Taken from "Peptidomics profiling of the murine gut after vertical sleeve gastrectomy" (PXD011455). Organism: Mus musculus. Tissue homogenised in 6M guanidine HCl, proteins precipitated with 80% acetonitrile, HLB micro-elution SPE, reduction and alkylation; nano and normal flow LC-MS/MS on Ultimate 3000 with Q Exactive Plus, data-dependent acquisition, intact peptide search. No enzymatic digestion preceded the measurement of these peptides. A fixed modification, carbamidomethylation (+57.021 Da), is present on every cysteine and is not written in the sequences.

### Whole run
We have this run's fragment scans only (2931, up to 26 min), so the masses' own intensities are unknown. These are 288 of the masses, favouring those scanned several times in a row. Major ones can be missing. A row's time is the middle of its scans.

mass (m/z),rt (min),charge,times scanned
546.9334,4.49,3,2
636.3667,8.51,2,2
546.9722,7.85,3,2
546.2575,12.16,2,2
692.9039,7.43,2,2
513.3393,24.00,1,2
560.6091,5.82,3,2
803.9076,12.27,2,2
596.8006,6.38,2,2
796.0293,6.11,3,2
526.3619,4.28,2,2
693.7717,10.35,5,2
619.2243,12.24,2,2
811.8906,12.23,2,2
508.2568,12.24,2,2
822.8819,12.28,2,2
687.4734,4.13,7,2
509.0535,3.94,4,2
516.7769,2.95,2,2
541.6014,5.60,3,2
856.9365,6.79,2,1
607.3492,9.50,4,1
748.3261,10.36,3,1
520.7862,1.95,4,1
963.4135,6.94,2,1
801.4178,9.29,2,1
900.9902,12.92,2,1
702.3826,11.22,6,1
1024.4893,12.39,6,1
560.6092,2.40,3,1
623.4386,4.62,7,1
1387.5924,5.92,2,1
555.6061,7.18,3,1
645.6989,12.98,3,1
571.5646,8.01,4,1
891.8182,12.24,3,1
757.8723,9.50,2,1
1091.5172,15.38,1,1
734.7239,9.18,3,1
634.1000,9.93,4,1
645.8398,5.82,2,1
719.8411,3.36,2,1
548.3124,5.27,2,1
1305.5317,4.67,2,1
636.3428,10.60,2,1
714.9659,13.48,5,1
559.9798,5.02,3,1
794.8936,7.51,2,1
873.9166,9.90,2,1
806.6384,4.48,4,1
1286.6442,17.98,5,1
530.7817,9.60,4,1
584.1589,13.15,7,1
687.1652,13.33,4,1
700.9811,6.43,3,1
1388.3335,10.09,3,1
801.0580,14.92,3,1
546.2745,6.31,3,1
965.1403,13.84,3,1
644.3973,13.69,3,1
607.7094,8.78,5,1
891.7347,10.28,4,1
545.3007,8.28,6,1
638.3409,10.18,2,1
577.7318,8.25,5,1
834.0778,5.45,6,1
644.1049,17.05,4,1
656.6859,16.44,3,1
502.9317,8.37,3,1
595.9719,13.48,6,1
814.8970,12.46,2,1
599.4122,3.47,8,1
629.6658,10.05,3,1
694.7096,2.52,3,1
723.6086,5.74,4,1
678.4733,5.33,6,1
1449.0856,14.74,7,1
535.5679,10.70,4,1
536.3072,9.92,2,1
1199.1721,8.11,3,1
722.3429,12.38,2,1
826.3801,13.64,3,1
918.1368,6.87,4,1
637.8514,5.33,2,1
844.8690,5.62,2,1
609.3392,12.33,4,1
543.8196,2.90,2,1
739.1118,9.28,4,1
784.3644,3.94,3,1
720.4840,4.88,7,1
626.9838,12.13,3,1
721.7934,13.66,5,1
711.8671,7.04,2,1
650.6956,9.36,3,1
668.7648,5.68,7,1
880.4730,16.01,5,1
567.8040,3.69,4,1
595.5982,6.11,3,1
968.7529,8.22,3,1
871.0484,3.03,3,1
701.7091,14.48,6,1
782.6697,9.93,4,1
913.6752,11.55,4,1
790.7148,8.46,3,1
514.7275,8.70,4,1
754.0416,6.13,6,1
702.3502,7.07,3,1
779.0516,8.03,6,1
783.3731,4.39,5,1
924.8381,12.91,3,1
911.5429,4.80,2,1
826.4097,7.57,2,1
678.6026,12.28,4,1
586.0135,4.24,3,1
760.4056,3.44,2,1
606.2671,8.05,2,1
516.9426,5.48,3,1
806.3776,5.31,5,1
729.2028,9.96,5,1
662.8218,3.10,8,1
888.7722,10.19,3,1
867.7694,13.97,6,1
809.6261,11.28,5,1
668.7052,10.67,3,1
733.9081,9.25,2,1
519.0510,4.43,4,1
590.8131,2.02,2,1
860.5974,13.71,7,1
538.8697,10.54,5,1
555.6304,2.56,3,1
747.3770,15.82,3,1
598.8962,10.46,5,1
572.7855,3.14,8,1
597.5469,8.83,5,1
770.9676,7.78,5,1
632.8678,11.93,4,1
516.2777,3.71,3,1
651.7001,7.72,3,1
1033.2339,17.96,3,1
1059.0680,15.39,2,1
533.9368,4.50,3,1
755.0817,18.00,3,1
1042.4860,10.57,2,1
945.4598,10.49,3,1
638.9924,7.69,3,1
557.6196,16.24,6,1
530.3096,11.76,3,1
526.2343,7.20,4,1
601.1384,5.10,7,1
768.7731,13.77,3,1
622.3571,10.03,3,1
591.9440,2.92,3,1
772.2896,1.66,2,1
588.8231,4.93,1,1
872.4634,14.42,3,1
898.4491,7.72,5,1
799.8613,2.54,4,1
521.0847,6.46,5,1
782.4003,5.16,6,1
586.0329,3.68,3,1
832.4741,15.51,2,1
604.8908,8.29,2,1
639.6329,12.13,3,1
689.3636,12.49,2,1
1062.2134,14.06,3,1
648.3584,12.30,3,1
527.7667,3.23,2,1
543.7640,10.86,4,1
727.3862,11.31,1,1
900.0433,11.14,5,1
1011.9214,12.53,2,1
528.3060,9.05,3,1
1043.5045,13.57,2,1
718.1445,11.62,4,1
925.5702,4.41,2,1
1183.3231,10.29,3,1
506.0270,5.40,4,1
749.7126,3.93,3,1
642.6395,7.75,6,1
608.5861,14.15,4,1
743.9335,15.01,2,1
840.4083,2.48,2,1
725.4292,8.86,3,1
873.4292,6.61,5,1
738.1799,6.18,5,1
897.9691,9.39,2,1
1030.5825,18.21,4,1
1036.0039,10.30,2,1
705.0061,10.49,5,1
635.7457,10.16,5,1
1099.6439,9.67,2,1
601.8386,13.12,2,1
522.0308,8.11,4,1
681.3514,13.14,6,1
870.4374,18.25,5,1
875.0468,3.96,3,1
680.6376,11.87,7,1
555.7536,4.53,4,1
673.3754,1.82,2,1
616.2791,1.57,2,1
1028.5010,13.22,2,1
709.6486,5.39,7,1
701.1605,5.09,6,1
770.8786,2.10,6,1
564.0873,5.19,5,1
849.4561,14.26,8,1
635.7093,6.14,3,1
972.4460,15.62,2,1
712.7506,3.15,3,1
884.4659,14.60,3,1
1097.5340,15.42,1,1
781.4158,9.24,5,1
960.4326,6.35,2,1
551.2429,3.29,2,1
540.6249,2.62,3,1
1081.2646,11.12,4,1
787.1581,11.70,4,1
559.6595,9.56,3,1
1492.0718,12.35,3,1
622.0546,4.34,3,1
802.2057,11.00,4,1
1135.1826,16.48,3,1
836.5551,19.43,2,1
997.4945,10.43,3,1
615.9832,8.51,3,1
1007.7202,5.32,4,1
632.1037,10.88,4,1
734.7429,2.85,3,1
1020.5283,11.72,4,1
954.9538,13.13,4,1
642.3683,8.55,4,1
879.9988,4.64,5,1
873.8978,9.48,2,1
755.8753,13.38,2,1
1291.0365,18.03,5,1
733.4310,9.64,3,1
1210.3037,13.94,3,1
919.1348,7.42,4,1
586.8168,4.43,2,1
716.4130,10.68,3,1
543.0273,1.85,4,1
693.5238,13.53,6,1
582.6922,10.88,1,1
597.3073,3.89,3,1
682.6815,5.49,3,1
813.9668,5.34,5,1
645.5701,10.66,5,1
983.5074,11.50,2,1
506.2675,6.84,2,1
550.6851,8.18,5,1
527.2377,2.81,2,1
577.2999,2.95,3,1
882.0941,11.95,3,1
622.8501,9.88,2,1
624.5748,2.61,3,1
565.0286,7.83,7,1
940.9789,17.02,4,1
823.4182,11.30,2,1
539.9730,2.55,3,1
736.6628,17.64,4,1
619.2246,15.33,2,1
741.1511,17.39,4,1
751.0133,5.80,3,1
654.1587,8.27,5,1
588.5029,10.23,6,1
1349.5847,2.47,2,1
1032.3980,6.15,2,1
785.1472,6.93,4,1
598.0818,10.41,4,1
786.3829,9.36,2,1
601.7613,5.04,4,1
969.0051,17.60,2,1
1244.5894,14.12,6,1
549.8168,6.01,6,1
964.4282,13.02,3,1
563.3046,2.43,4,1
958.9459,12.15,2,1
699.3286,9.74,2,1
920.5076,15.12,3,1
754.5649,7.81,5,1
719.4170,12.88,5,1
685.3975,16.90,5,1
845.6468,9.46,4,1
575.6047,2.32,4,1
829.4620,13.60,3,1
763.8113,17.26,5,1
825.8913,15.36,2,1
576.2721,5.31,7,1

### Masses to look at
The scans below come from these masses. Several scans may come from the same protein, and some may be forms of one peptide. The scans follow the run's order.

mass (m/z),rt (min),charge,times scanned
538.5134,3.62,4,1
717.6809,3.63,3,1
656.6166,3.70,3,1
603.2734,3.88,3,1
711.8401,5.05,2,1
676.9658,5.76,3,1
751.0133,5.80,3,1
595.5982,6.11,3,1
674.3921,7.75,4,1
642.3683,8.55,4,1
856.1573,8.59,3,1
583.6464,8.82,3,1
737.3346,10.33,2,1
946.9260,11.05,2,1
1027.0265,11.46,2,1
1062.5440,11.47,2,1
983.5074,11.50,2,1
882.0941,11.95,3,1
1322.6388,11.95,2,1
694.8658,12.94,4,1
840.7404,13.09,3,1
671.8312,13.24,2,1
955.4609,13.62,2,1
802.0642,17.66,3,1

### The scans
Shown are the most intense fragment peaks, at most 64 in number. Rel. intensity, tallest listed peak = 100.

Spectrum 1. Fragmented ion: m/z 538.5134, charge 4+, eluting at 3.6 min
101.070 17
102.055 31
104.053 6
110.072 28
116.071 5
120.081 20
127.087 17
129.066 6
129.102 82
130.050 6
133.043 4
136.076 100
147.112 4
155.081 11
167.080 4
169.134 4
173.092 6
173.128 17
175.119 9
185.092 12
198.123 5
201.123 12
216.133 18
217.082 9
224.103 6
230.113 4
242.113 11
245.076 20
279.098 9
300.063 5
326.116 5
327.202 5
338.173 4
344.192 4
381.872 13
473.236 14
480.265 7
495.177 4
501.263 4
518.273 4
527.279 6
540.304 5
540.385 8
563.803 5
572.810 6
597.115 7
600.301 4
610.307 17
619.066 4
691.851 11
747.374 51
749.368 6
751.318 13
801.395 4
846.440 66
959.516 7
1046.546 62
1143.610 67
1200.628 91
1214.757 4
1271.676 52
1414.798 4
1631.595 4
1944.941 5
Likeliest peptide: SKQEYDEAGPSIVHRKCF 0.98
From: Actin, aortic smooth muscle (Acta2, P62737) (or a close relative)
Peak identities:
- immonium Q, 101.070
- immonium E, 102.055
- immonium H, 110.072
- immonium F, 120.081
- internal-GP-CO, 127.087
- internal-AG, 129.066
- immonium C(cam), 133.043
- immonium Y, 136.076
- internal-GP, 155.081
- internal-PS-H2O, 167.080
- internal-SI-CO, 173.128
- internal-PS, 185.092
- b2-H2O, 198.123
- internal-SI, 201.123
- b2, 216.133
- internal-DE-CO, 217.082
- internal-GPS-H2O, 224.103
- internal-GPS, 242.113
- internal-DE, 245.076
- internal-YD, 279.098
- y2, 326.116
- b3, 344.192
- y9(3+), 381.872
- b4, 473.236
- y7(2+), 480.265
- y9-NH3(2+), 563.803
- y4, 610.307
- y12-H2O(2+), 691.851
- y5, 747.374
- y13-H2O(2+), 749.368
- b6, 751.318
- y6, 846.440
- y7, 959.516
- y8, 1046.546
- y9, 1143.610
- y10, 1200.628
- y11, 1271.676

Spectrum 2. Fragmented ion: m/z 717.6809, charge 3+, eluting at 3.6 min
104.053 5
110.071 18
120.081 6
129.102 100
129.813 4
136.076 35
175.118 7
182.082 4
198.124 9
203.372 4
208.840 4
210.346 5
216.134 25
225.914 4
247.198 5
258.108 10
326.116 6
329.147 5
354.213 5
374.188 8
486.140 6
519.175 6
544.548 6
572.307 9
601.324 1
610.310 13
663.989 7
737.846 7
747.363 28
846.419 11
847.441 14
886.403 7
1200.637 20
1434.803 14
The same neutral mass as scan 1, in a different charge state and at about the same time. The peaks in common include that scan's b2, y2, y4, y5 and y10.
Likeliest peptide: SKQEYDEAGPSIVHRKCF 0.90
From: Actin, aortic smooth muscle (Acta2, P62737) (or a close relative)
Peak identities:
- immonium H, 110.071
- immonium F, 120.081
- immonium Y, 136.076
- b2-H2O, 198.124
- b2, 216.134
- internal-QE, 258.108
- y2, 326.116
- y5(2+), 374.188
- y9(2+), 572.307
- y4, 610.310
- y5, 747.363
- y10, 1200.637

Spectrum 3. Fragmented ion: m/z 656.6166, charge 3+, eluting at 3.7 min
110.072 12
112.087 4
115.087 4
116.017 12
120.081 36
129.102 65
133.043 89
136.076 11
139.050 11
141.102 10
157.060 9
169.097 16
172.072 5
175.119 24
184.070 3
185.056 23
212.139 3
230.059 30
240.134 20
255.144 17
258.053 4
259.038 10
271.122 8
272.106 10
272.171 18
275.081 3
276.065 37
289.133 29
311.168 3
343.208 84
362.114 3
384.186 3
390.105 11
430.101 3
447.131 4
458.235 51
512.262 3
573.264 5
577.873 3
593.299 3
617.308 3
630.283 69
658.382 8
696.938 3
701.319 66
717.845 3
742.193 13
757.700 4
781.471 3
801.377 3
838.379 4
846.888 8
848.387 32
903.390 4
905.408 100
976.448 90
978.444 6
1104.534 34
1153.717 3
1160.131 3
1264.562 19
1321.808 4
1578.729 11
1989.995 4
Likeliest peptide: CDNGSGLCKAGFAGDDAPR 0.99
From: Actin, aortic smooth muscle (Acta2, P62737) (or a close relative)
Peak identities:
- immonium R-NH3, 112.087
- immonium F, 120.081
- a1, 133.043
- internal-AP-CO, 141.102
- internal-AP, 169.097
- internal-NG, 172.072
- y1, 175.119
- y2-NH3, 255.144
- b2-H2O, 258.053
- y2, 272.171
- b2, 276.065
- internal-CK, 289.133
- y3, 343.208
- a3, 362.114
- b3, 390.105
- b4-NH3, 430.101
- b4, 447.131
- y4, 458.235
- y5, 573.264
- y6, 630.283
- y7, 701.319
- y14(2+), 717.845
- y17-NH3(2+), 838.379
- y17(2+), 846.888
- y8, 848.387
- y9, 905.408
- y10, 976.448
- y11, 1104.534
- y12, 1264.562
- y16, 1578.729

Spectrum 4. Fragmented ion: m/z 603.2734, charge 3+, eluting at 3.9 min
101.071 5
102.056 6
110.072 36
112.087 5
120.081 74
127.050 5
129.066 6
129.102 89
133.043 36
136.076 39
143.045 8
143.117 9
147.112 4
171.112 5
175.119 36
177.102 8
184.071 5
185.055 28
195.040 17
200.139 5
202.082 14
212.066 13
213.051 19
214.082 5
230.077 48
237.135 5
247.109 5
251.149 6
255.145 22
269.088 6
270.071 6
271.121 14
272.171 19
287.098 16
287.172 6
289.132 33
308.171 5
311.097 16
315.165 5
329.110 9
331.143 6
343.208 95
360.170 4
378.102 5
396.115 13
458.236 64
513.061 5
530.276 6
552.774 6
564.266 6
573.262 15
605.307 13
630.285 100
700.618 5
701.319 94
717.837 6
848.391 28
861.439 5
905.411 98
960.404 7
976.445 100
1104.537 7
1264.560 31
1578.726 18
Compared with scan 3, this peptide measures about 160.03 Da lighter. The peaks in common include that scan's y7, y8, y9, y10, y11, y12, y14(2+) and y16. Moved by the same mass: scan 3's b3 to 230.077 (b2 here), b4 to 287.098 (b3 here).
Likeliest peptide: DNGSGLCKAGFAGDDAPR 0.99
From: Actin, aortic smooth muscle (Acta2, P62737) (or a close relative)
Peak identities:
- internal-AG-CO, 101.071
- immonium R-NH3, 112.087
- immonium F, 120.081
- internal-AG, 129.066
- immonium C(cam), 133.043
- internal-GL-CO, 143.117
- internal-GL, 171.112
- y1, 175.119
- internal-KA, 200.139
- a2, 202.082
- b2-H2O, 212.066
- b2-NH3, 213.051
- b2, 230.077
- y2-NH3, 255.145
- b3-H2O, 269.088
- b3-NH3, 270.071
- y2, 272.171
- b3, 287.098
- internal-CK, 289.132
- internal-GSGL, 315.165
- internal-GLC, 331.143
- y3, 343.208
- internal-CKA, 360.170
- y4, 458.236
- y11(2+), 552.774
- y5, 573.262
- y6, 630.285
- y7, 701.319
- y14(2+), 717.837
- y8, 848.391
- y9, 905.411
- y10, 976.445
- y11, 1104.537
- y12, 1264.560
- y16, 1578.726

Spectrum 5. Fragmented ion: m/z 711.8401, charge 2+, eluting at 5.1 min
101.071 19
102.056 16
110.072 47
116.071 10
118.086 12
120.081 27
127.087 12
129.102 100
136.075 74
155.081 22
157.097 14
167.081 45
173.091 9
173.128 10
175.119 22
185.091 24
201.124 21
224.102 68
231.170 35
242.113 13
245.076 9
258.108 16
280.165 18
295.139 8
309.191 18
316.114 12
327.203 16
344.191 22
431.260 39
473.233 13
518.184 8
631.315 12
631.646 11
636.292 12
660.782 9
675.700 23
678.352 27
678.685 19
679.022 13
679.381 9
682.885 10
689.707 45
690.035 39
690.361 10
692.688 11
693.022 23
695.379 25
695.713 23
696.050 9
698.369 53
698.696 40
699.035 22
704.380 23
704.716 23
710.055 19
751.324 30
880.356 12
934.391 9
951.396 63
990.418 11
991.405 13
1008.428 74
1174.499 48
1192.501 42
Relative to scan 1, this peptide measures about 728.36 Da lighter. The peaks in common include scan 1's b3, b4 and b6. Shifted by that mass: that scan's y6 to 118.086 (y1 here).
Likeliest peptide: SKQEYDEAGPSIV 0.99
From: Actin, aortic smooth muscle (Acta2, P62737) (or a close relative)
Peak identities:
- immonium Q, 101.071
- immonium E, 102.056
- y1, 118.086
- immonium Y, 136.075
- internal-GPS-H2O, 224.102
- y2, 231.170
- internal-GPS, 242.113
- internal-EAG, 258.108
- internal-DEA, 316.114
- b3, 344.191
- b4, 473.233
- b5, 636.292
- b6, 751.324
- b7, 880.356
- b8-NH3, 934.391
- b8, 951.396
- b9-H2O, 990.418
- b9-NH3, 991.405
- b9, 1008.428
- b11-H2O, 1174.499
- b11, 1192.501

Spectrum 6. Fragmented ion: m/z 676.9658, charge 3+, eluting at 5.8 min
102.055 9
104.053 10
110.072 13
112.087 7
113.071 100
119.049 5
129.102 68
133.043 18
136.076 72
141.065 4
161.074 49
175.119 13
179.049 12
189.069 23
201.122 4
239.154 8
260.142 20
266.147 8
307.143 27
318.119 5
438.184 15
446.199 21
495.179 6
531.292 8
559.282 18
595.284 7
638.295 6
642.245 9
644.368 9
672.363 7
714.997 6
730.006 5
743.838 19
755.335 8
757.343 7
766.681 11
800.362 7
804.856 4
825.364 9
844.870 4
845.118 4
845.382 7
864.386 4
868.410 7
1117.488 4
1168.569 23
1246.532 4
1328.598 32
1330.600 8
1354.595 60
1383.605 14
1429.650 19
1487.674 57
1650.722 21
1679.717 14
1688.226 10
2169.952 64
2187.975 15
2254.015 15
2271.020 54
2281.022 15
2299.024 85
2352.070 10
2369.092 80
Likeliest peptide: GMESAGIHETTYNSIMKC 0.90
From: Actin, aortic smooth muscle (Acta2, P62737) (or a close relative)
Peak identities:
- immonium E, 102.055
- immonium M, 104.053
- immonium H, 110.072
- immonium C(cam), 133.043
- immonium Y, 136.076
- a2, 161.074
- y1, 179.049
- b2, 189.069
- y2, 307.143
- y3, 438.184
- y5, 638.295
- y9, 1117.488
- y10, 1246.532
- y11, 1383.605

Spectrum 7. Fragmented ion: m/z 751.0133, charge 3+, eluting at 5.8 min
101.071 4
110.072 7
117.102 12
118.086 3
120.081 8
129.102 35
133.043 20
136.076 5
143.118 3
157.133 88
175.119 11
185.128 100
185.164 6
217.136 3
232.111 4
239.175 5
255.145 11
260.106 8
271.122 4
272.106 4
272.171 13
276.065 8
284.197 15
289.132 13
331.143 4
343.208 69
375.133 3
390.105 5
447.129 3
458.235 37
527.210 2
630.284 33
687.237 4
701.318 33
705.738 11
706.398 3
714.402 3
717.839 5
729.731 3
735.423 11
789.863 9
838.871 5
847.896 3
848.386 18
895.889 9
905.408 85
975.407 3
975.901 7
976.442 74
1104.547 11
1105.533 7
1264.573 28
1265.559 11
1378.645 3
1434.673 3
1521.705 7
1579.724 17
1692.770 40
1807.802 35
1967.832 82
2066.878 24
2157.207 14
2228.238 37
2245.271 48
Compared with scan 3, the neutral mass is about 283.19 Da heavier. The peaks in common include scan 3's y6, y7, y8, y9, y10, y11, y12 and y14(2+).
Likeliest peptide: ALVCDNGSGLCKAGFAGDDAPR 0.99
From: Actin, aortic smooth muscle (Acta2, P62737) (or a close relative)
Peak identities:
- immonium F, 120.081
- immonium C(cam), 133.043
- a2, 157.133
- y1, 175.119
- b2, 185.128
- internal-VC-CO, 232.111
- y2-NH3, 255.145
- internal-VC, 260.106
- y2, 272.171
- internal-CD, 276.065
- b3, 284.197
- internal-CK, 289.132
- internal-GLC, 331.143
- y3, 343.208
- internal-VCD, 375.133
- internal-CDN, 390.105
- internal-CDNG, 447.129
- y4, 458.235
- y6, 630.284
- y7, 701.318
- y14(2+), 717.839
- y16(2+), 789.863
- y8, 848.386
- y18-NH3(2+), 895.889
- y9, 905.408
- y19-H2O(2+), 975.407
- y19-NH3(2+), 975.901
- y10, 976.442
- y11, 1104.547
- y12, 1264.573
- y14, 1434.673
- y15, 1521.705
- y17, 1692.770
- y18, 1807.802
- y19, 1967.832
- y20, 2066.878

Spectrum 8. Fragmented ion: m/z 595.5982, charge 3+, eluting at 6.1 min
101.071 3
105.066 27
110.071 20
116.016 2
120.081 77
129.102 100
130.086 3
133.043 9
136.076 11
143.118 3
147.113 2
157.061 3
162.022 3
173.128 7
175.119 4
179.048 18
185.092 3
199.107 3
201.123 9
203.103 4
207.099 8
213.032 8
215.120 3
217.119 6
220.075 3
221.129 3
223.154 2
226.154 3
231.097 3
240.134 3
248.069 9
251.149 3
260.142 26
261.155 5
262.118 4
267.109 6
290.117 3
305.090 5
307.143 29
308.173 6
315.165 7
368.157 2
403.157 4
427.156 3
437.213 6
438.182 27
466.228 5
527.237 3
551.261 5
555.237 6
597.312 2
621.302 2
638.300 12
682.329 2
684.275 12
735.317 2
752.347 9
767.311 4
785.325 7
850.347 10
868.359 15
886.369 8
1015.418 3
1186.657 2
Likeliest peptide: SCGIHETTFNSIMKC 0.99
From: Actin, cytoplasmic 1 (Actb, P60710) (or a close relative)
Peak identities:
- immonium H, 110.071
- immonium F, 120.081
- immonium C(cam), 133.043
- internal-SI-CO, 173.128
- y1, 179.048
- internal-TT-H2O, 185.092
- internal-SI, 201.123
- internal-TT, 203.103
- a2, 220.075
- internal-IH-CO, 223.154
- internal-ET, 231.097
- b2, 248.069
- internal-IH, 251.149
- internal-MK, 260.142
- internal-FN, 262.118
- internal-HE, 267.109
- y2-NH3, 290.117
- b3, 305.090
- y2, 307.143
- internal-GIH, 308.173
- internal-NSI, 315.165
- y6-NH3(2+), 368.157
- internal-GIHE, 437.213
- y3, 438.182
- a5, 527.237
- y4, 551.261
- b5, 555.237
- y5, 638.300
- b6, 684.275
- y6-NH3, 735.317
- y6, 752.347
- b7-H2O, 767.311
- b7, 785.325
- b8-H2O, 868.359
- b8, 886.369

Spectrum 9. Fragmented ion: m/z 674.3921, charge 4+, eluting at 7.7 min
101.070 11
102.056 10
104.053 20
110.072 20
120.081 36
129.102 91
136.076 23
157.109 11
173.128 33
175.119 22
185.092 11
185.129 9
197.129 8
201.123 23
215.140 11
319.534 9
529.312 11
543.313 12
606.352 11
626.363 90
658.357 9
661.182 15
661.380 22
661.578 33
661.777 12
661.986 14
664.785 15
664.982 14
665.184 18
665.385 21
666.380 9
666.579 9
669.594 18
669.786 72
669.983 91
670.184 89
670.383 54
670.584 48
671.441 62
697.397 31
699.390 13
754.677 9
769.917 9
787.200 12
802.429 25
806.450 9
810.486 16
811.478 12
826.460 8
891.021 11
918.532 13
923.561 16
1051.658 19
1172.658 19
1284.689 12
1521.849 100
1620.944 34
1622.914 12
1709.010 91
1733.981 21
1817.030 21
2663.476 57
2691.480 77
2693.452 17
Likeliest peptide: MQKEITALAPSTMKIKIIAPPERK 0.90
From: Actin, aortic smooth muscle (Acta2, P62737) (or a close relative)
Peak identities:
- immonium Q, 101.070
- immonium E, 102.056
- immonium M, 104.053
- y1-H2O, 129.102
- y4, 529.312
- y5, 626.363
- y6, 697.397
- y7, 810.486
- y8, 923.561
- y9, 1051.658
- y15, 1709.010

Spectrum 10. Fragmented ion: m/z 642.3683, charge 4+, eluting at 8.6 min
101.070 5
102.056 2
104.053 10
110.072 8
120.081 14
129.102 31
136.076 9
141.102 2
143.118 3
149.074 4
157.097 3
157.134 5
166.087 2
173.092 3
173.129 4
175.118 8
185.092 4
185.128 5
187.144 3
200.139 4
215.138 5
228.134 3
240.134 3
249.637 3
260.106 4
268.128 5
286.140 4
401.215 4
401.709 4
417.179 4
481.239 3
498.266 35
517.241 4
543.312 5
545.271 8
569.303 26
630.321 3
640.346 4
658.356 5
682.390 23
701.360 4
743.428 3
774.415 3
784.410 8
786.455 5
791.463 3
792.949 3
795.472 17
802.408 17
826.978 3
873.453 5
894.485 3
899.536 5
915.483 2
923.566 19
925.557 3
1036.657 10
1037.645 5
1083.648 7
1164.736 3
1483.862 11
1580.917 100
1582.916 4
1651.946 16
Against scan 9, this peptide measures about 128.10 Da lighter. Moved by the same mass: that scan's y4 to 401.215 (y3 here), y5 to 498.266 (y4 here), y6 to 569.303 (y5 here), y7 to 682.390 (y6 here), y8 to 795.472 (y7 here).
Likeliest peptide: MQKEITALAPSTMKIKIIAPPER 0.99
From: Actin, aortic smooth muscle (Acta2, P62737) (or a close relative)
Peak identities:
- immonium Q, 101.070
- immonium E, 102.056
- immonium M, 104.053
- internal-PS-CO, 157.097
- internal-AL-CO, 157.134
- internal-TA, 173.092
- y1, 175.118
- internal-PS, 185.092
- internal-AL, 185.128
- internal-IT-CO, 187.144
- internal-IT, 215.138
- y4(2+), 249.637
- b2, 260.106
- internal-PST-H2O, 268.128
- internal-PST, 286.140
- y3, 401.215
- b7(2+), 401.709
- internal-PSTM, 417.179
- y4-NH3, 481.239
- y4, 498.266
- b4, 517.241
- internal-PSTMK, 545.271
- y5, 569.303
- b5, 630.321
- internal-PSTMKI, 658.356
- y6, 682.390
- a7, 774.415
- b7-H2O, 784.410
- y7, 795.472
- b7, 802.408
- b8, 915.483
- y8, 923.566
- y9, 1036.657
- y10, 1164.736
- y13, 1483.862
- y14, 1580.917
- y15, 1651.946

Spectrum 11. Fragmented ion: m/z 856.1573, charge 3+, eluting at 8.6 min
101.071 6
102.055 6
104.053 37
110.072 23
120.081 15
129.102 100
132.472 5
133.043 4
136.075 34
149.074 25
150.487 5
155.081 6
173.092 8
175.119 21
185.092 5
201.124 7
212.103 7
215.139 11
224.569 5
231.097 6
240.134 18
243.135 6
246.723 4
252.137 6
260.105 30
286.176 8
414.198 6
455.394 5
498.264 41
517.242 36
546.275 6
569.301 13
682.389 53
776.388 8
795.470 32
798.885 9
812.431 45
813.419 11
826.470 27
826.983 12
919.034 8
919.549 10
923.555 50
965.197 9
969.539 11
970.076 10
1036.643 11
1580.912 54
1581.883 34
The same neutral mass as scan 10, at another charge and at about the same time. Recurring here: scan 10's y1, y4, y5, y6, y7, y8, y9 and y14.
Likeliest peptide: MQKEITALAPSTMKIKIIAPPER 0.99
From: Actin, aortic smooth muscle (Acta2, P62737) (or a close relative)
Peak identities:
- immonium Q, 101.071
- immonium E, 102.055
- immonium M, 104.053
- internal-TA-H2O, 155.081
- internal-TA, 173.092
- y1, 175.119
- internal-PS, 185.092
- internal-IT, 215.139
- internal-EI, 243.135
- b2, 260.105
- internal-ITA, 286.176
- y4, 498.264
- b4, 517.242
- y5, 569.301
- y6, 682.389
- y7, 795.470
- y15(2+), 826.470
- y8, 923.555
- y9, 1036.643
- y14, 1580.912

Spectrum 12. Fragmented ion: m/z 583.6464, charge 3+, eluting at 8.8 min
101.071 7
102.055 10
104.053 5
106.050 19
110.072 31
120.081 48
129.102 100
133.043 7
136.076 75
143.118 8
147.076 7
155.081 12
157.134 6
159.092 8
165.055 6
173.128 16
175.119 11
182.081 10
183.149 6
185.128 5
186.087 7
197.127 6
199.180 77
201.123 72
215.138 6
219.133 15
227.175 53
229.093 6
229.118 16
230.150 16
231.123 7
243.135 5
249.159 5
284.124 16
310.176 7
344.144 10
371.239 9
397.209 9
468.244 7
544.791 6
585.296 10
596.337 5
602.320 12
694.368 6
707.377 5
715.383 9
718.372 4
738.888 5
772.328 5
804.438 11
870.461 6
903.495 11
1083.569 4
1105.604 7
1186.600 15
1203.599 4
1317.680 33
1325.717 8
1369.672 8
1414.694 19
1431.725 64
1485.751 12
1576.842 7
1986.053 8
Likeliest peptide: DIDIRKDLYANNVLS 0.98
From: Actin, aortic smooth muscle (Acta2, P62737) (or a close relative)
Peak identities:
- y1, 106.050
- immonium Y, 136.076
- a2, 201.123
- y2, 219.133
- b2, 229.118
- b3, 344.144
- b10(2+), 602.320
- b10-NH3, 1186.600
- b11, 1317.680
- b12-NH3, 1414.694
- b12, 1431.725

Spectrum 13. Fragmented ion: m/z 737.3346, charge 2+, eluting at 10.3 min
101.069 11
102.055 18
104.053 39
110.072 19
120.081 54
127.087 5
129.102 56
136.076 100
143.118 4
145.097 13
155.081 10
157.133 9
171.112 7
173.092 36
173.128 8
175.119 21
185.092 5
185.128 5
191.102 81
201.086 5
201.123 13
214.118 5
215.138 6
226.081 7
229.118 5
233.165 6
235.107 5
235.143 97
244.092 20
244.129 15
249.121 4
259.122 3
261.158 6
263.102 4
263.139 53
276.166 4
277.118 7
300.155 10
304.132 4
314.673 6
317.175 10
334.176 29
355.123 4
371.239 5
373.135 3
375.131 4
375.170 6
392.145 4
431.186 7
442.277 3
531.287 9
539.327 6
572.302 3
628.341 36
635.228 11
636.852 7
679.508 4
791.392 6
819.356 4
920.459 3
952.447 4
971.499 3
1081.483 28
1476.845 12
Likeliest peptide: YVALDFENEMATA 0.90
From: Actin, aortic smooth muscle (Acta2, P62737) (or a close relative)
Peak identities:
- immonium E, 102.055
- immonium M, 104.053
- immonium F, 120.081
- immonium Y, 136.076
- internal-VA-CO, 143.118
- internal-AL-CO, 157.133
- internal-VA, 171.112
- y2-H2O, 173.092
- internal-AL, 185.128
- y2, 191.102
- internal-LD-CO, 201.123
- internal-EN-H2O, 226.081
- internal-LD, 229.118
- internal-DF-CO, 235.107
- a2, 235.143
- internal-EN, 244.092
- y3-H2O, 244.129
- internal-FE-CO, 249.121
- internal-DF, 263.102
- b2, 263.139
- internal-FE, 277.118
- internal-ALD, 300.155
- internal-MAT, 304.132
- b3, 334.176
- internal-ENE-H2O, 355.123
- internal-ENE, 373.135
- internal-NEM, 375.131
- y4-H2O, 375.170
- internal-DFE, 392.145
- b8, 952.447
- b9, 1081.483

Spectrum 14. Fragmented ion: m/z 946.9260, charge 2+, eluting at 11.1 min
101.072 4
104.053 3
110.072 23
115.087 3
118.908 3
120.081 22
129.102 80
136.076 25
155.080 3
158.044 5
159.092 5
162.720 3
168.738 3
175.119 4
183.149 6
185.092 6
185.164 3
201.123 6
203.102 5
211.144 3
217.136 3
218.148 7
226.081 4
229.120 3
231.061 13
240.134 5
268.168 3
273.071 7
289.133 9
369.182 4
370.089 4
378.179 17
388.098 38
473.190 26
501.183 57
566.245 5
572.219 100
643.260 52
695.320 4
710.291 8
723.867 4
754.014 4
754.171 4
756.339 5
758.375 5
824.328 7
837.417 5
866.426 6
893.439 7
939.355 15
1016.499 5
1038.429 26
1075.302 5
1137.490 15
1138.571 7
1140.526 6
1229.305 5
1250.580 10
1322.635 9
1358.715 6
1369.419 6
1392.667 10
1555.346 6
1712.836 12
Likeliest peptide: (ac)-DDDIAALVVDNGSGMCKA 0.99
From: Actin, cytoplasmic 1 (Actb, P60710)
Peak identities:
- immonium M, 104.053
- b1, 158.044
- y2-NH3, 201.123
- y2, 218.148
- internal-DI, 229.120
- internal-DD, 231.061
- b2, 273.071
- internal-CK, 289.133
- b3-H2O, 370.089
- y3, 378.179
- b3, 388.098
- a4, 473.190
- b4, 501.183
- y5, 566.245
- b5, 572.219
- b6, 643.260
- y7, 710.291
- b7, 756.339
- y8, 824.328
- y9, 939.355
- y10, 1038.429
- y11, 1137.490
- y12, 1250.580
- y14, 1392.667

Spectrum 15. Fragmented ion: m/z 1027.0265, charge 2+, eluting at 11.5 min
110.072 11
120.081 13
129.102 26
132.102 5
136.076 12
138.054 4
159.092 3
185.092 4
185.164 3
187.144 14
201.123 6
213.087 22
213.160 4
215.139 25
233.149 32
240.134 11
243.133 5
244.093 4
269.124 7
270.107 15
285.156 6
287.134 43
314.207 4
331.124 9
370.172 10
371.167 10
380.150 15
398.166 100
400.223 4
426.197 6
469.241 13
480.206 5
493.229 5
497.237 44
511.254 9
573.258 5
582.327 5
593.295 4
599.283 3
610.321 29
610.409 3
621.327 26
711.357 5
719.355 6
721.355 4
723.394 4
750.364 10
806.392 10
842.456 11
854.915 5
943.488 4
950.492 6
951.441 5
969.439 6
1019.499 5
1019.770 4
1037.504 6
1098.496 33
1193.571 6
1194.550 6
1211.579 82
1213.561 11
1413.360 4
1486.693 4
Likeliest peptide: SSSSLEKSYELPDGQVITI 0.90
From: Actin, aortic smooth muscle (Acta2, P62737) (or a close relative)
Peak identities:
- y1, 132.102
- immonium Y, 136.076
- y2-H2O, 215.139
- y2, 233.149
- b3-H2O, 244.093
- internal-PDG, 270.107
- internal-GQV, 285.156
- internal-VIT, 314.207
- b4-H2O, 331.124
- internal-PDGQ, 398.166
- internal-SYEL, 493.229
- internal-PDGQV, 497.237
- b6-H2O, 573.258
- internal-PDGQVI, 610.321
- b7, 719.355
- b8, 806.392
- y8, 842.456
- b9-H2O, 951.441
- b9, 969.439
- b10, 1098.496
- b11-H2O, 1193.571
- b11-NH3, 1194.550
- b11, 1211.579

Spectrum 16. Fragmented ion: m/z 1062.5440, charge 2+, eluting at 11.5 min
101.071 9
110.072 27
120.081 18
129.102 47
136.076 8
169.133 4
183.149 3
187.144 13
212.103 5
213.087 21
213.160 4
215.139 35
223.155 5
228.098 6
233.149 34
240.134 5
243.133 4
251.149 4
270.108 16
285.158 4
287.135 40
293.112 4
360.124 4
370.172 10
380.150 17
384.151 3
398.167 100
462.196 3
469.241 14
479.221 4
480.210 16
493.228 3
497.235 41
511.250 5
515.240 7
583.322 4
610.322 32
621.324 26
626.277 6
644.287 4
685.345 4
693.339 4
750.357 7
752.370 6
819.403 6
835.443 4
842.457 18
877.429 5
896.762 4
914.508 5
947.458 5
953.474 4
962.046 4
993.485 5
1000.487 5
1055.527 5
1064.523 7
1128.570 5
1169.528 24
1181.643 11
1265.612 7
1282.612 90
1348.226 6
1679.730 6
Compared with scan 15, this peptide measures about 71.04 Da heavier. The peaks in common include that scan's y2 and y8. Shifted by that mass: scan 15's b8 to 877.429 (b9 here), b10 to 1169.528 (b11 here), b11 to 1282.612 (b12 here).
Likeliest peptide: ASSSSLEKSYELPDGQVITI 0.60
From: Actin, aortic smooth muscle (Acta2, P62737) (or a close relative), if the peptide is right
Peak identities:
- immonium Q, 101.071
- immonium Y, 136.076
- y2-H2O, 215.139
- b3-H2O, 228.098
- y2, 233.149
- internal-PDG, 270.108
- internal-PDGQ, 398.167
- internal-SYEL, 493.228
- internal-PDGQV, 497.235
- b6-H2O, 515.240
- b7-H2O, 644.287
- y8, 842.457
- b9, 877.429
- b11, 1169.528
- b12, 1282.612

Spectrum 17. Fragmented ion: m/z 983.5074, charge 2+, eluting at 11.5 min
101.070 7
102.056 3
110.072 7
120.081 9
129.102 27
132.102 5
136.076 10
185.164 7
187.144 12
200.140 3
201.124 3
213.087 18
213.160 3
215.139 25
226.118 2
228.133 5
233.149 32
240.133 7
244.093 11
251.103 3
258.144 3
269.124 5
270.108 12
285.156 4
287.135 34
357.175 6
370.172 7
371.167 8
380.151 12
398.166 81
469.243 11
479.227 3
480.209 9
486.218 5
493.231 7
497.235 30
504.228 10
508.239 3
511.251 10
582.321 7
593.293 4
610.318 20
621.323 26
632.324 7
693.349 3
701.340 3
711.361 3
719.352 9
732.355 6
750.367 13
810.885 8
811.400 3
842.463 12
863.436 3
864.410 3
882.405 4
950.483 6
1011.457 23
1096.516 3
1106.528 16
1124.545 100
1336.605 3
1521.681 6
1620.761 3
Compared with scan 15, the neutral mass is about 87.04 Da lighter. Shared peaks include scan 15's y1, y2 and y8. Shifted by that mass: scan 15's b7 to 632.324 (b6 here), b8 to 719.352 (b7 here), b9 to 882.405 (b8 here), b10 to 1011.457 (b9 here), b11 to 1124.545 (b10 here).
Likeliest peptide: SSSLEKSYELPDGQVITI 0.99
From: Actin, aortic smooth muscle (Acta2, P62737) (or a close relative)
Peak identities:
- immonium Q, 101.070
- immonium E, 102.056
- y1, 132.102
- immonium Y, 136.076
- internal-VI-CO, 185.164
- internal-QV-CO, 200.140
- internal-SL, 201.124
- internal-PD, 213.087
- internal-VI, 213.160
- y2-H2O, 215.139
- internal-QV, 228.133
- y2, 233.149
- internal-EK-H2O, 240.133
- b3-H2O, 244.093
- internal-SY, 251.103
- internal-EK, 258.144
- internal-PDG, 270.108
- internal-GQV, 285.156
- b4-H2O, 357.175
- internal-PDGQ, 398.166
- b5-H2O, 486.218
- b9-H2O(2+), 497.235
- b5, 504.228
- internal-EKSY, 508.239
- internal-PDGQVI, 610.318
- b6, 632.324
- b7-H2O, 701.340
- b7, 719.352
- b15(2+), 810.885
- y8, 842.463
- b8-H2O, 864.410
- b8, 882.405
- b9, 1011.457
- b10-H2O, 1106.528
- b10, 1124.545
- b12, 1336.605
- b14, 1521.681
- b15, 1620.761

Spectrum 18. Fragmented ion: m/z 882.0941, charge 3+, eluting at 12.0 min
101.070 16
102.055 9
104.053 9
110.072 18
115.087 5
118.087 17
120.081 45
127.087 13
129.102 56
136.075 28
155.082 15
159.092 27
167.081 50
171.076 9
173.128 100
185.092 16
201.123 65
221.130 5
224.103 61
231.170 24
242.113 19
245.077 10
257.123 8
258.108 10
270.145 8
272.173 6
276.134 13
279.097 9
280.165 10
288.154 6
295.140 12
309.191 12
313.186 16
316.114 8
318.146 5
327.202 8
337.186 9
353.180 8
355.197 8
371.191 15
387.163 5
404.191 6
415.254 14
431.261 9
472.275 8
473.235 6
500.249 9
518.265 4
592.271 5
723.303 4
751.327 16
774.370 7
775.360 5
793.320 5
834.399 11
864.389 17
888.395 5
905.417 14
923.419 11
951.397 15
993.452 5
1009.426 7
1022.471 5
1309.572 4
Likeliest peptide: SLSTFQQMWISKQEYDEAGPSIV 0.90
From: Actin, aortic smooth muscle (Acta2, P62737) (or a close relative)
Peak identities:
- immonium Q, 101.070
- immonium E, 102.055
- immonium M, 104.053
- y1, 118.087
- immonium F, 120.081
- internal-GP-CO, 127.087
- immonium Y, 136.075
- internal-GP, 155.082
- immonium W, 159.092
- internal-PS-H2O, 167.081
- a2, 173.128
- internal-PS, 185.092
- b2, 201.123
- internal-GPS-H2O, 224.103
- y2, 231.170
- internal-GPS, 242.113
- internal-DE, 245.077
- internal-QQ, 257.123
- internal-QE, 258.108
- b3-H2O, 270.145
- internal-FQ, 276.134
- internal-YD, 279.097
- b3, 288.154
- internal-DEA, 316.114
- internal-GPSI, 355.197
- b4-H2O, 371.191
- internal-FQQ, 404.191
- y4, 415.254
- y5, 472.275
- internal-SKQE, 473.235
- b5-H2O, 518.265
- b7-H2O, 774.370
- b7-NH3, 775.360
- b8-H2O, 905.417
- b8, 923.419

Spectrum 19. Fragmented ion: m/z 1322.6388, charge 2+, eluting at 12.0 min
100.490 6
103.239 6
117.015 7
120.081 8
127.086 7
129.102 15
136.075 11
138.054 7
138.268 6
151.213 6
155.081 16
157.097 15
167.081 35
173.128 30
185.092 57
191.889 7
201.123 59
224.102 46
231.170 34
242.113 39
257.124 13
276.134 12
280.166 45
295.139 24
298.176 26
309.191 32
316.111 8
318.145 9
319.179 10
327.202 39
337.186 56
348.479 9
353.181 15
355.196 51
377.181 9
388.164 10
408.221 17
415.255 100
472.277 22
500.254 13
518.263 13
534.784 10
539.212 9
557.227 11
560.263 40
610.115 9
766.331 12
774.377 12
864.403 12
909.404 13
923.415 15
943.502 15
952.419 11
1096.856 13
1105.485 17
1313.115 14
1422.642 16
The same neutral mass as scan 18, at another charge and at about the same time. The peaks in common include that scan's b2, y2, y4 and y5.
Likeliest peptide: SLSTFQQMWISKQEYDEAGPSIV 0.60
From: Actin, aortic smooth muscle (Acta2, P62737) (or a close relative), if the peptide is right
Peak identities:
- immonium F, 120.081
- immonium Y, 136.075
- a2, 173.128
- b2, 201.123
- internal-GPS-H2O, 224.102
- y2, 231.170
- internal-GPS, 242.113
- internal-PSI-H2O, 280.166
- internal-PSI, 298.176
- internal-DEA, 316.111
- internal-GPSI, 355.196
- internal-TFQ, 377.181
- internal-QQM, 388.164
- y4, 415.255
- y5, 472.277
- b5-H2O, 518.263
- b7-H2O, 774.377

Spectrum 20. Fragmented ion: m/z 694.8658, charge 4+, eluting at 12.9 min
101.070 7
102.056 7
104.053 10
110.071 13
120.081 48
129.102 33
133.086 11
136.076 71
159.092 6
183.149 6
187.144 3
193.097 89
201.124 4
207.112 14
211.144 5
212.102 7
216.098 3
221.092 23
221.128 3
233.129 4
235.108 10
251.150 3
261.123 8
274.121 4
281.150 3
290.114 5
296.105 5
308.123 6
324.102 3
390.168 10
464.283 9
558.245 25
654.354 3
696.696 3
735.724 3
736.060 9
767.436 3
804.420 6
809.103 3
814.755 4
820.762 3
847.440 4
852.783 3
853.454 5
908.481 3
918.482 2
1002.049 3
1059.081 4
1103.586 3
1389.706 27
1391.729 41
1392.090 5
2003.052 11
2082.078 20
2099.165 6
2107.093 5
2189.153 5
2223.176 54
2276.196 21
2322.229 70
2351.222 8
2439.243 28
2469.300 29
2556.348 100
Likeliest peptide: GYSFVTTAEREIVRDIKEKLCYV 0.60
From: Actin, aortic smooth muscle (Acta2, P62737) (or a close relative), if the peptide is right
Peak identities:
- immonium E, 102.056
- immonium F, 120.081
- immonium Y, 136.076
- a2, 193.097
- internal-VT, 201.124
- internal-SF-CO, 207.112
- b2, 221.092
- internal-SF, 235.108
- internal-LC, 274.121
- y2, 281.150
- b3-H2O, 290.114
- internal-CY-CO, 296.105
- b3, 308.123
- internal-CY, 324.102
- y21(3+), 852.783
- y16-H2O(2+), 1002.049
- b19-NH3(2+), 1103.586
- y16-H2O, 2003.052
- b19, 2223.176
- y19, 2322.229
- y20, 2469.300
- y21, 2556.348

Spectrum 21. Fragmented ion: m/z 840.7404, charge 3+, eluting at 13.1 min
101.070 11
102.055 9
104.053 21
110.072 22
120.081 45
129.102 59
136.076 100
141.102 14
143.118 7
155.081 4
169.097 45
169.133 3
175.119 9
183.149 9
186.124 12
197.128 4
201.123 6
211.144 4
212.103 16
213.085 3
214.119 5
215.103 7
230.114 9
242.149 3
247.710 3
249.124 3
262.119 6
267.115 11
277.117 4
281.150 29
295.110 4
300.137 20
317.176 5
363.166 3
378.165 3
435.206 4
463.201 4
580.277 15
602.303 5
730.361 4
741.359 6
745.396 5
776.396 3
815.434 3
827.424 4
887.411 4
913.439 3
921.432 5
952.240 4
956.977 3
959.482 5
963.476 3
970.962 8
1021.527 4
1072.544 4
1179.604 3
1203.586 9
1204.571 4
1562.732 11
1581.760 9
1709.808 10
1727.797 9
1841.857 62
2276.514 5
Likeliest peptide: ANREKMTQIMFETFNVPAMYV 0.90
From: Actin, aortic smooth muscle (Acta2, P62737) (or a close relative)
Peak identities:
- immonium Q, 101.070
- immonium E, 102.055
- immonium M, 104.053
- immonium F, 120.081
- immonium Y, 136.076
- internal-PA-CO, 141.102
- internal-PA, 169.097
- internal-VP-CO, 169.133
- internal-NV-CO, 186.124
- internal-VP, 197.128
- internal-TQ-H2O, 212.103
- internal-NV, 214.119
- internal-TQ, 230.114
- internal-QI, 242.149
- internal-TF, 249.124
- internal-FN, 262.119
- internal-MY-CO, 267.115
- internal-FE, 277.117
- y2, 281.150
- internal-MY, 295.110
- internal-PAM, 300.137
- internal-TFN, 363.166
- internal-FET, 378.165
- internal-PAMY, 463.201
- y5, 580.277
- b10(2+), 602.303
- b6, 730.361
- b15(2+), 921.432
- b8, 959.482
- b16(2+), 970.962
- b9, 1072.544
- b10, 1203.586
- b13-H2O, 1562.732
- b14-H2O, 1709.808
- b14, 1727.797
- b15, 1841.857

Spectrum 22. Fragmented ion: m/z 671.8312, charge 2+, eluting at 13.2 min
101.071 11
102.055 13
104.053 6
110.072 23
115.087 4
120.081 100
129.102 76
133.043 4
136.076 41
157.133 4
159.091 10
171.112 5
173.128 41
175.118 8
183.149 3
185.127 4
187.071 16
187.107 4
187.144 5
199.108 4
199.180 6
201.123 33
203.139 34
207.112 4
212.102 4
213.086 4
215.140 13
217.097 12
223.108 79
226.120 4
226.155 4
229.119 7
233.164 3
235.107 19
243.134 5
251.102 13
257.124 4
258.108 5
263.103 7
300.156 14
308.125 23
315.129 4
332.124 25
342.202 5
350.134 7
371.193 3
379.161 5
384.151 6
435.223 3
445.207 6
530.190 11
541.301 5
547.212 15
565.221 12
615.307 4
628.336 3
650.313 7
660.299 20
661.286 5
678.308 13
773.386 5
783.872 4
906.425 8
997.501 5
Likeliest peptide: SYGAGELLDFSLA 0.99
From: Desmin (Des, P31001)
Peak identities:
- immonium E, 102.055
- immonium F, 120.081
- immonium Y, 136.076
- internal-SL-CO, 173.128
- y2-H2O, 185.127
- internal-GE, 187.071
- internal-SL, 201.123
- y2, 203.139
- internal-FS-CO, 207.112
- internal-EL-CO, 215.140
- internal-FS-H2O, 217.097
- a2, 223.108
- internal-LD, 229.119
- internal-FS, 235.107
- internal-EL, 243.134
- b2, 251.102
- internal-AGE, 258.108
- internal-DF, 263.103
- internal-GEL, 300.156
- b3, 308.125
- internal-GAGE, 315.129
- internal-DFS-H2O, 332.124
- internal-LLD, 342.202
- internal-DFS, 350.134
- internal-AGEL, 371.193
- b4, 379.161
- b6-H2O, 547.212
- b6, 565.221
- a7, 650.313
- b7-H2O, 660.299
- b7, 678.308
- b8-H2O, 773.386
- b9, 906.425

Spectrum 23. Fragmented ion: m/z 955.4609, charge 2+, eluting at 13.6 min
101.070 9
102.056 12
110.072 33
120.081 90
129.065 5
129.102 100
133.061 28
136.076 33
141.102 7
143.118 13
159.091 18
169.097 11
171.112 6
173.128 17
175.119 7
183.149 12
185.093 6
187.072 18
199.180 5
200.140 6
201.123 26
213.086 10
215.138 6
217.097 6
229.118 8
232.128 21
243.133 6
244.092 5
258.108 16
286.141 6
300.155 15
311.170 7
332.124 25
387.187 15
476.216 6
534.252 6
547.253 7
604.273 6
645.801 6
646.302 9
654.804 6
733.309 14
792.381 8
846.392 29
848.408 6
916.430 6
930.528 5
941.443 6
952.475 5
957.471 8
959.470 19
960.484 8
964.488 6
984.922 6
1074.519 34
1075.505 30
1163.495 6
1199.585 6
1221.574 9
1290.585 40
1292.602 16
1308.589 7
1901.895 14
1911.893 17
Likeliest peptide: APSYGAGELLDFSLADAVN 0.99
From: Desmin (Des, P31001)
Peak identities:
- immonium E, 102.056
- immonium F, 120.081
- y1, 133.061
- immonium Y, 136.076
- a2, 141.102
- b2, 169.097
- y2, 232.128
- internal-AGE, 258.108
- y3-NH3, 286.141
- internal-GEL, 300.155
- internal-SLAD, 387.187
- b5, 476.216
- b6, 547.253
- b7, 604.273
- b8, 733.309
- b9, 846.392
- b10, 959.470
- b11, 1074.519
- b12, 1221.574
- b13-H2O, 1290.585
- b13, 1308.589

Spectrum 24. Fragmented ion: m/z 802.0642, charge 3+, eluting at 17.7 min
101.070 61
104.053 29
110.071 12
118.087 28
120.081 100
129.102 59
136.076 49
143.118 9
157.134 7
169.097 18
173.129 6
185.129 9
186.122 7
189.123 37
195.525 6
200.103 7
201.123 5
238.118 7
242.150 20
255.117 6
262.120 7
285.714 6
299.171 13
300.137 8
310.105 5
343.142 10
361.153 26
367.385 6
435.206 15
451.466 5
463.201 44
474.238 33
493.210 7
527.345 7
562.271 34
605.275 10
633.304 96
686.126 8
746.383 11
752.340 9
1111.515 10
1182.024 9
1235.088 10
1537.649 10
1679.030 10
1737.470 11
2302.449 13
Likeliest peptide: MTQIMFETFNVPAMYVAIQAV 0.90
From: Actin, aortic smooth muscle (Acta2, P62737) (or a close relative)
Peak identities:
- immonium Q, 101.070
- immonium M, 104.053
- y1, 118.087
- immonium F, 120.081
- immonium Y, 136.076
- y2, 189.123
- y3-H2O, 299.171
- internal-PAM, 300.137
- b3-H2O, 343.142
- b3, 361.153
- internal-PAMY, 463.201
- b4, 474.238
- internal-PAMYV, 562.271
- b5, 605.275
- internal-PAMYVA, 633.304
- b6, 752.340
- b9-H2O, 1111.515

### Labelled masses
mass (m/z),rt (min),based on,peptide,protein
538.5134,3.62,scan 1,SKQEYDEAGPSIVHRKCF,Acta2 (or a close relative)
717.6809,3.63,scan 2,SKQEYDEAGPSIVHRKCF,Acta2 (or a close relative)
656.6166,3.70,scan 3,CDNGSGLCKAGFAGDDAPR,Acta2 (or a close relative)
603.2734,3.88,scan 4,DNGSGLCKAGFAGDDAPR,Acta2 (or a close relative)
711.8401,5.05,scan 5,SKQEYDEAGPSIV,Acta2 (or a close relative)
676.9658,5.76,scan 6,GMESAGIHETTYNSIMKC,Acta2 (or a close relative)
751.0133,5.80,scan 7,ALVCDNGSGLCKAGFAGDDAPR,Acta2 (or a close relative)
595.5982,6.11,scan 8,SCGIHETTFNSIMKC,Actb (or a close relative)
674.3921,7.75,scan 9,MQKEITALAPSTMKIKIIAPPERK,Acta2 (or a close relative)
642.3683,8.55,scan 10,MQKEITALAPSTMKIKIIAPPER,Acta2 (or a close relative)
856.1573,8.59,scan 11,MQKEITALAPSTMKIKIIAPPER,Acta2 (or a close relative)
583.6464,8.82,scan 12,DIDIRKDLYANNVLS,Acta2 (or a close relative)
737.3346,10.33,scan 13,YVALDFENEMATA,Acta2 (or a close relative)
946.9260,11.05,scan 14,(ac)-DDDIAALVVDNGSGMCKA,Actb
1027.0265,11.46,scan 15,SSSSLEKSYELPDGQVITI,Acta2 (or a close relative)
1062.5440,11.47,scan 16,ASSSSLEKSYELPDGQVITI (uncertain),"Acta2 (or a close relative), if the peptide is right"
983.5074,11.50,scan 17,SSSLEKSYELPDGQVITI,Acta2 (or a close relative)
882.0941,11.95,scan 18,SLSTFQQMWISKQEYDEAGPSIV,Acta2 (or a close relative)
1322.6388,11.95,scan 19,SLSTFQQMWISKQEYDEAGPSIV (uncertain),"Acta2 (or a close relative), if the peptide is right"
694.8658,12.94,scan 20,GYSFVTTAEREIVRDIKEKLCYV (uncertain),"Acta2 (or a close relative), if the peptide is right"
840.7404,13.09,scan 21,ANREKMTQIMFETFNVPAMYV,Acta2 (or a close relative)
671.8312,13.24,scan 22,SYGAGELLDFSLA,Des
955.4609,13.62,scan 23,APSYGAGELLDFSLADAVN,Des
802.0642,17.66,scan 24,MTQIMFETFNVPAMYVAIQAV,Acta2 (or a close relative)

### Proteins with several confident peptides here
- Scans 1, 2, 3, 4, 5, 6, 7, 9, 10, 11, 12, 13, 15, 17, 18, 21 and 24: 15 peptides of Actin, aortic smooth muscle (Acta2, P62737). These scans cover residues 9-30, 116-141, 220-232, 234-252, 270-302, 315-338 and 350-377 of its 377 residues. Each could also come from a close relative. Scans 16, 19 and 20 may belong here too.
- Scans 8 and 14: 2 peptides of Actin, cytoplasmic 1 (Actb, P60710). These scans cover residues 2-19 and 271-285 of its 375 residues. 1 of the peptides could also come from a close relative.
- Scans 22 and 23: 2 peptides of Desmin (Des, P31001). These scans cover residues 79-97 of its 469 residues.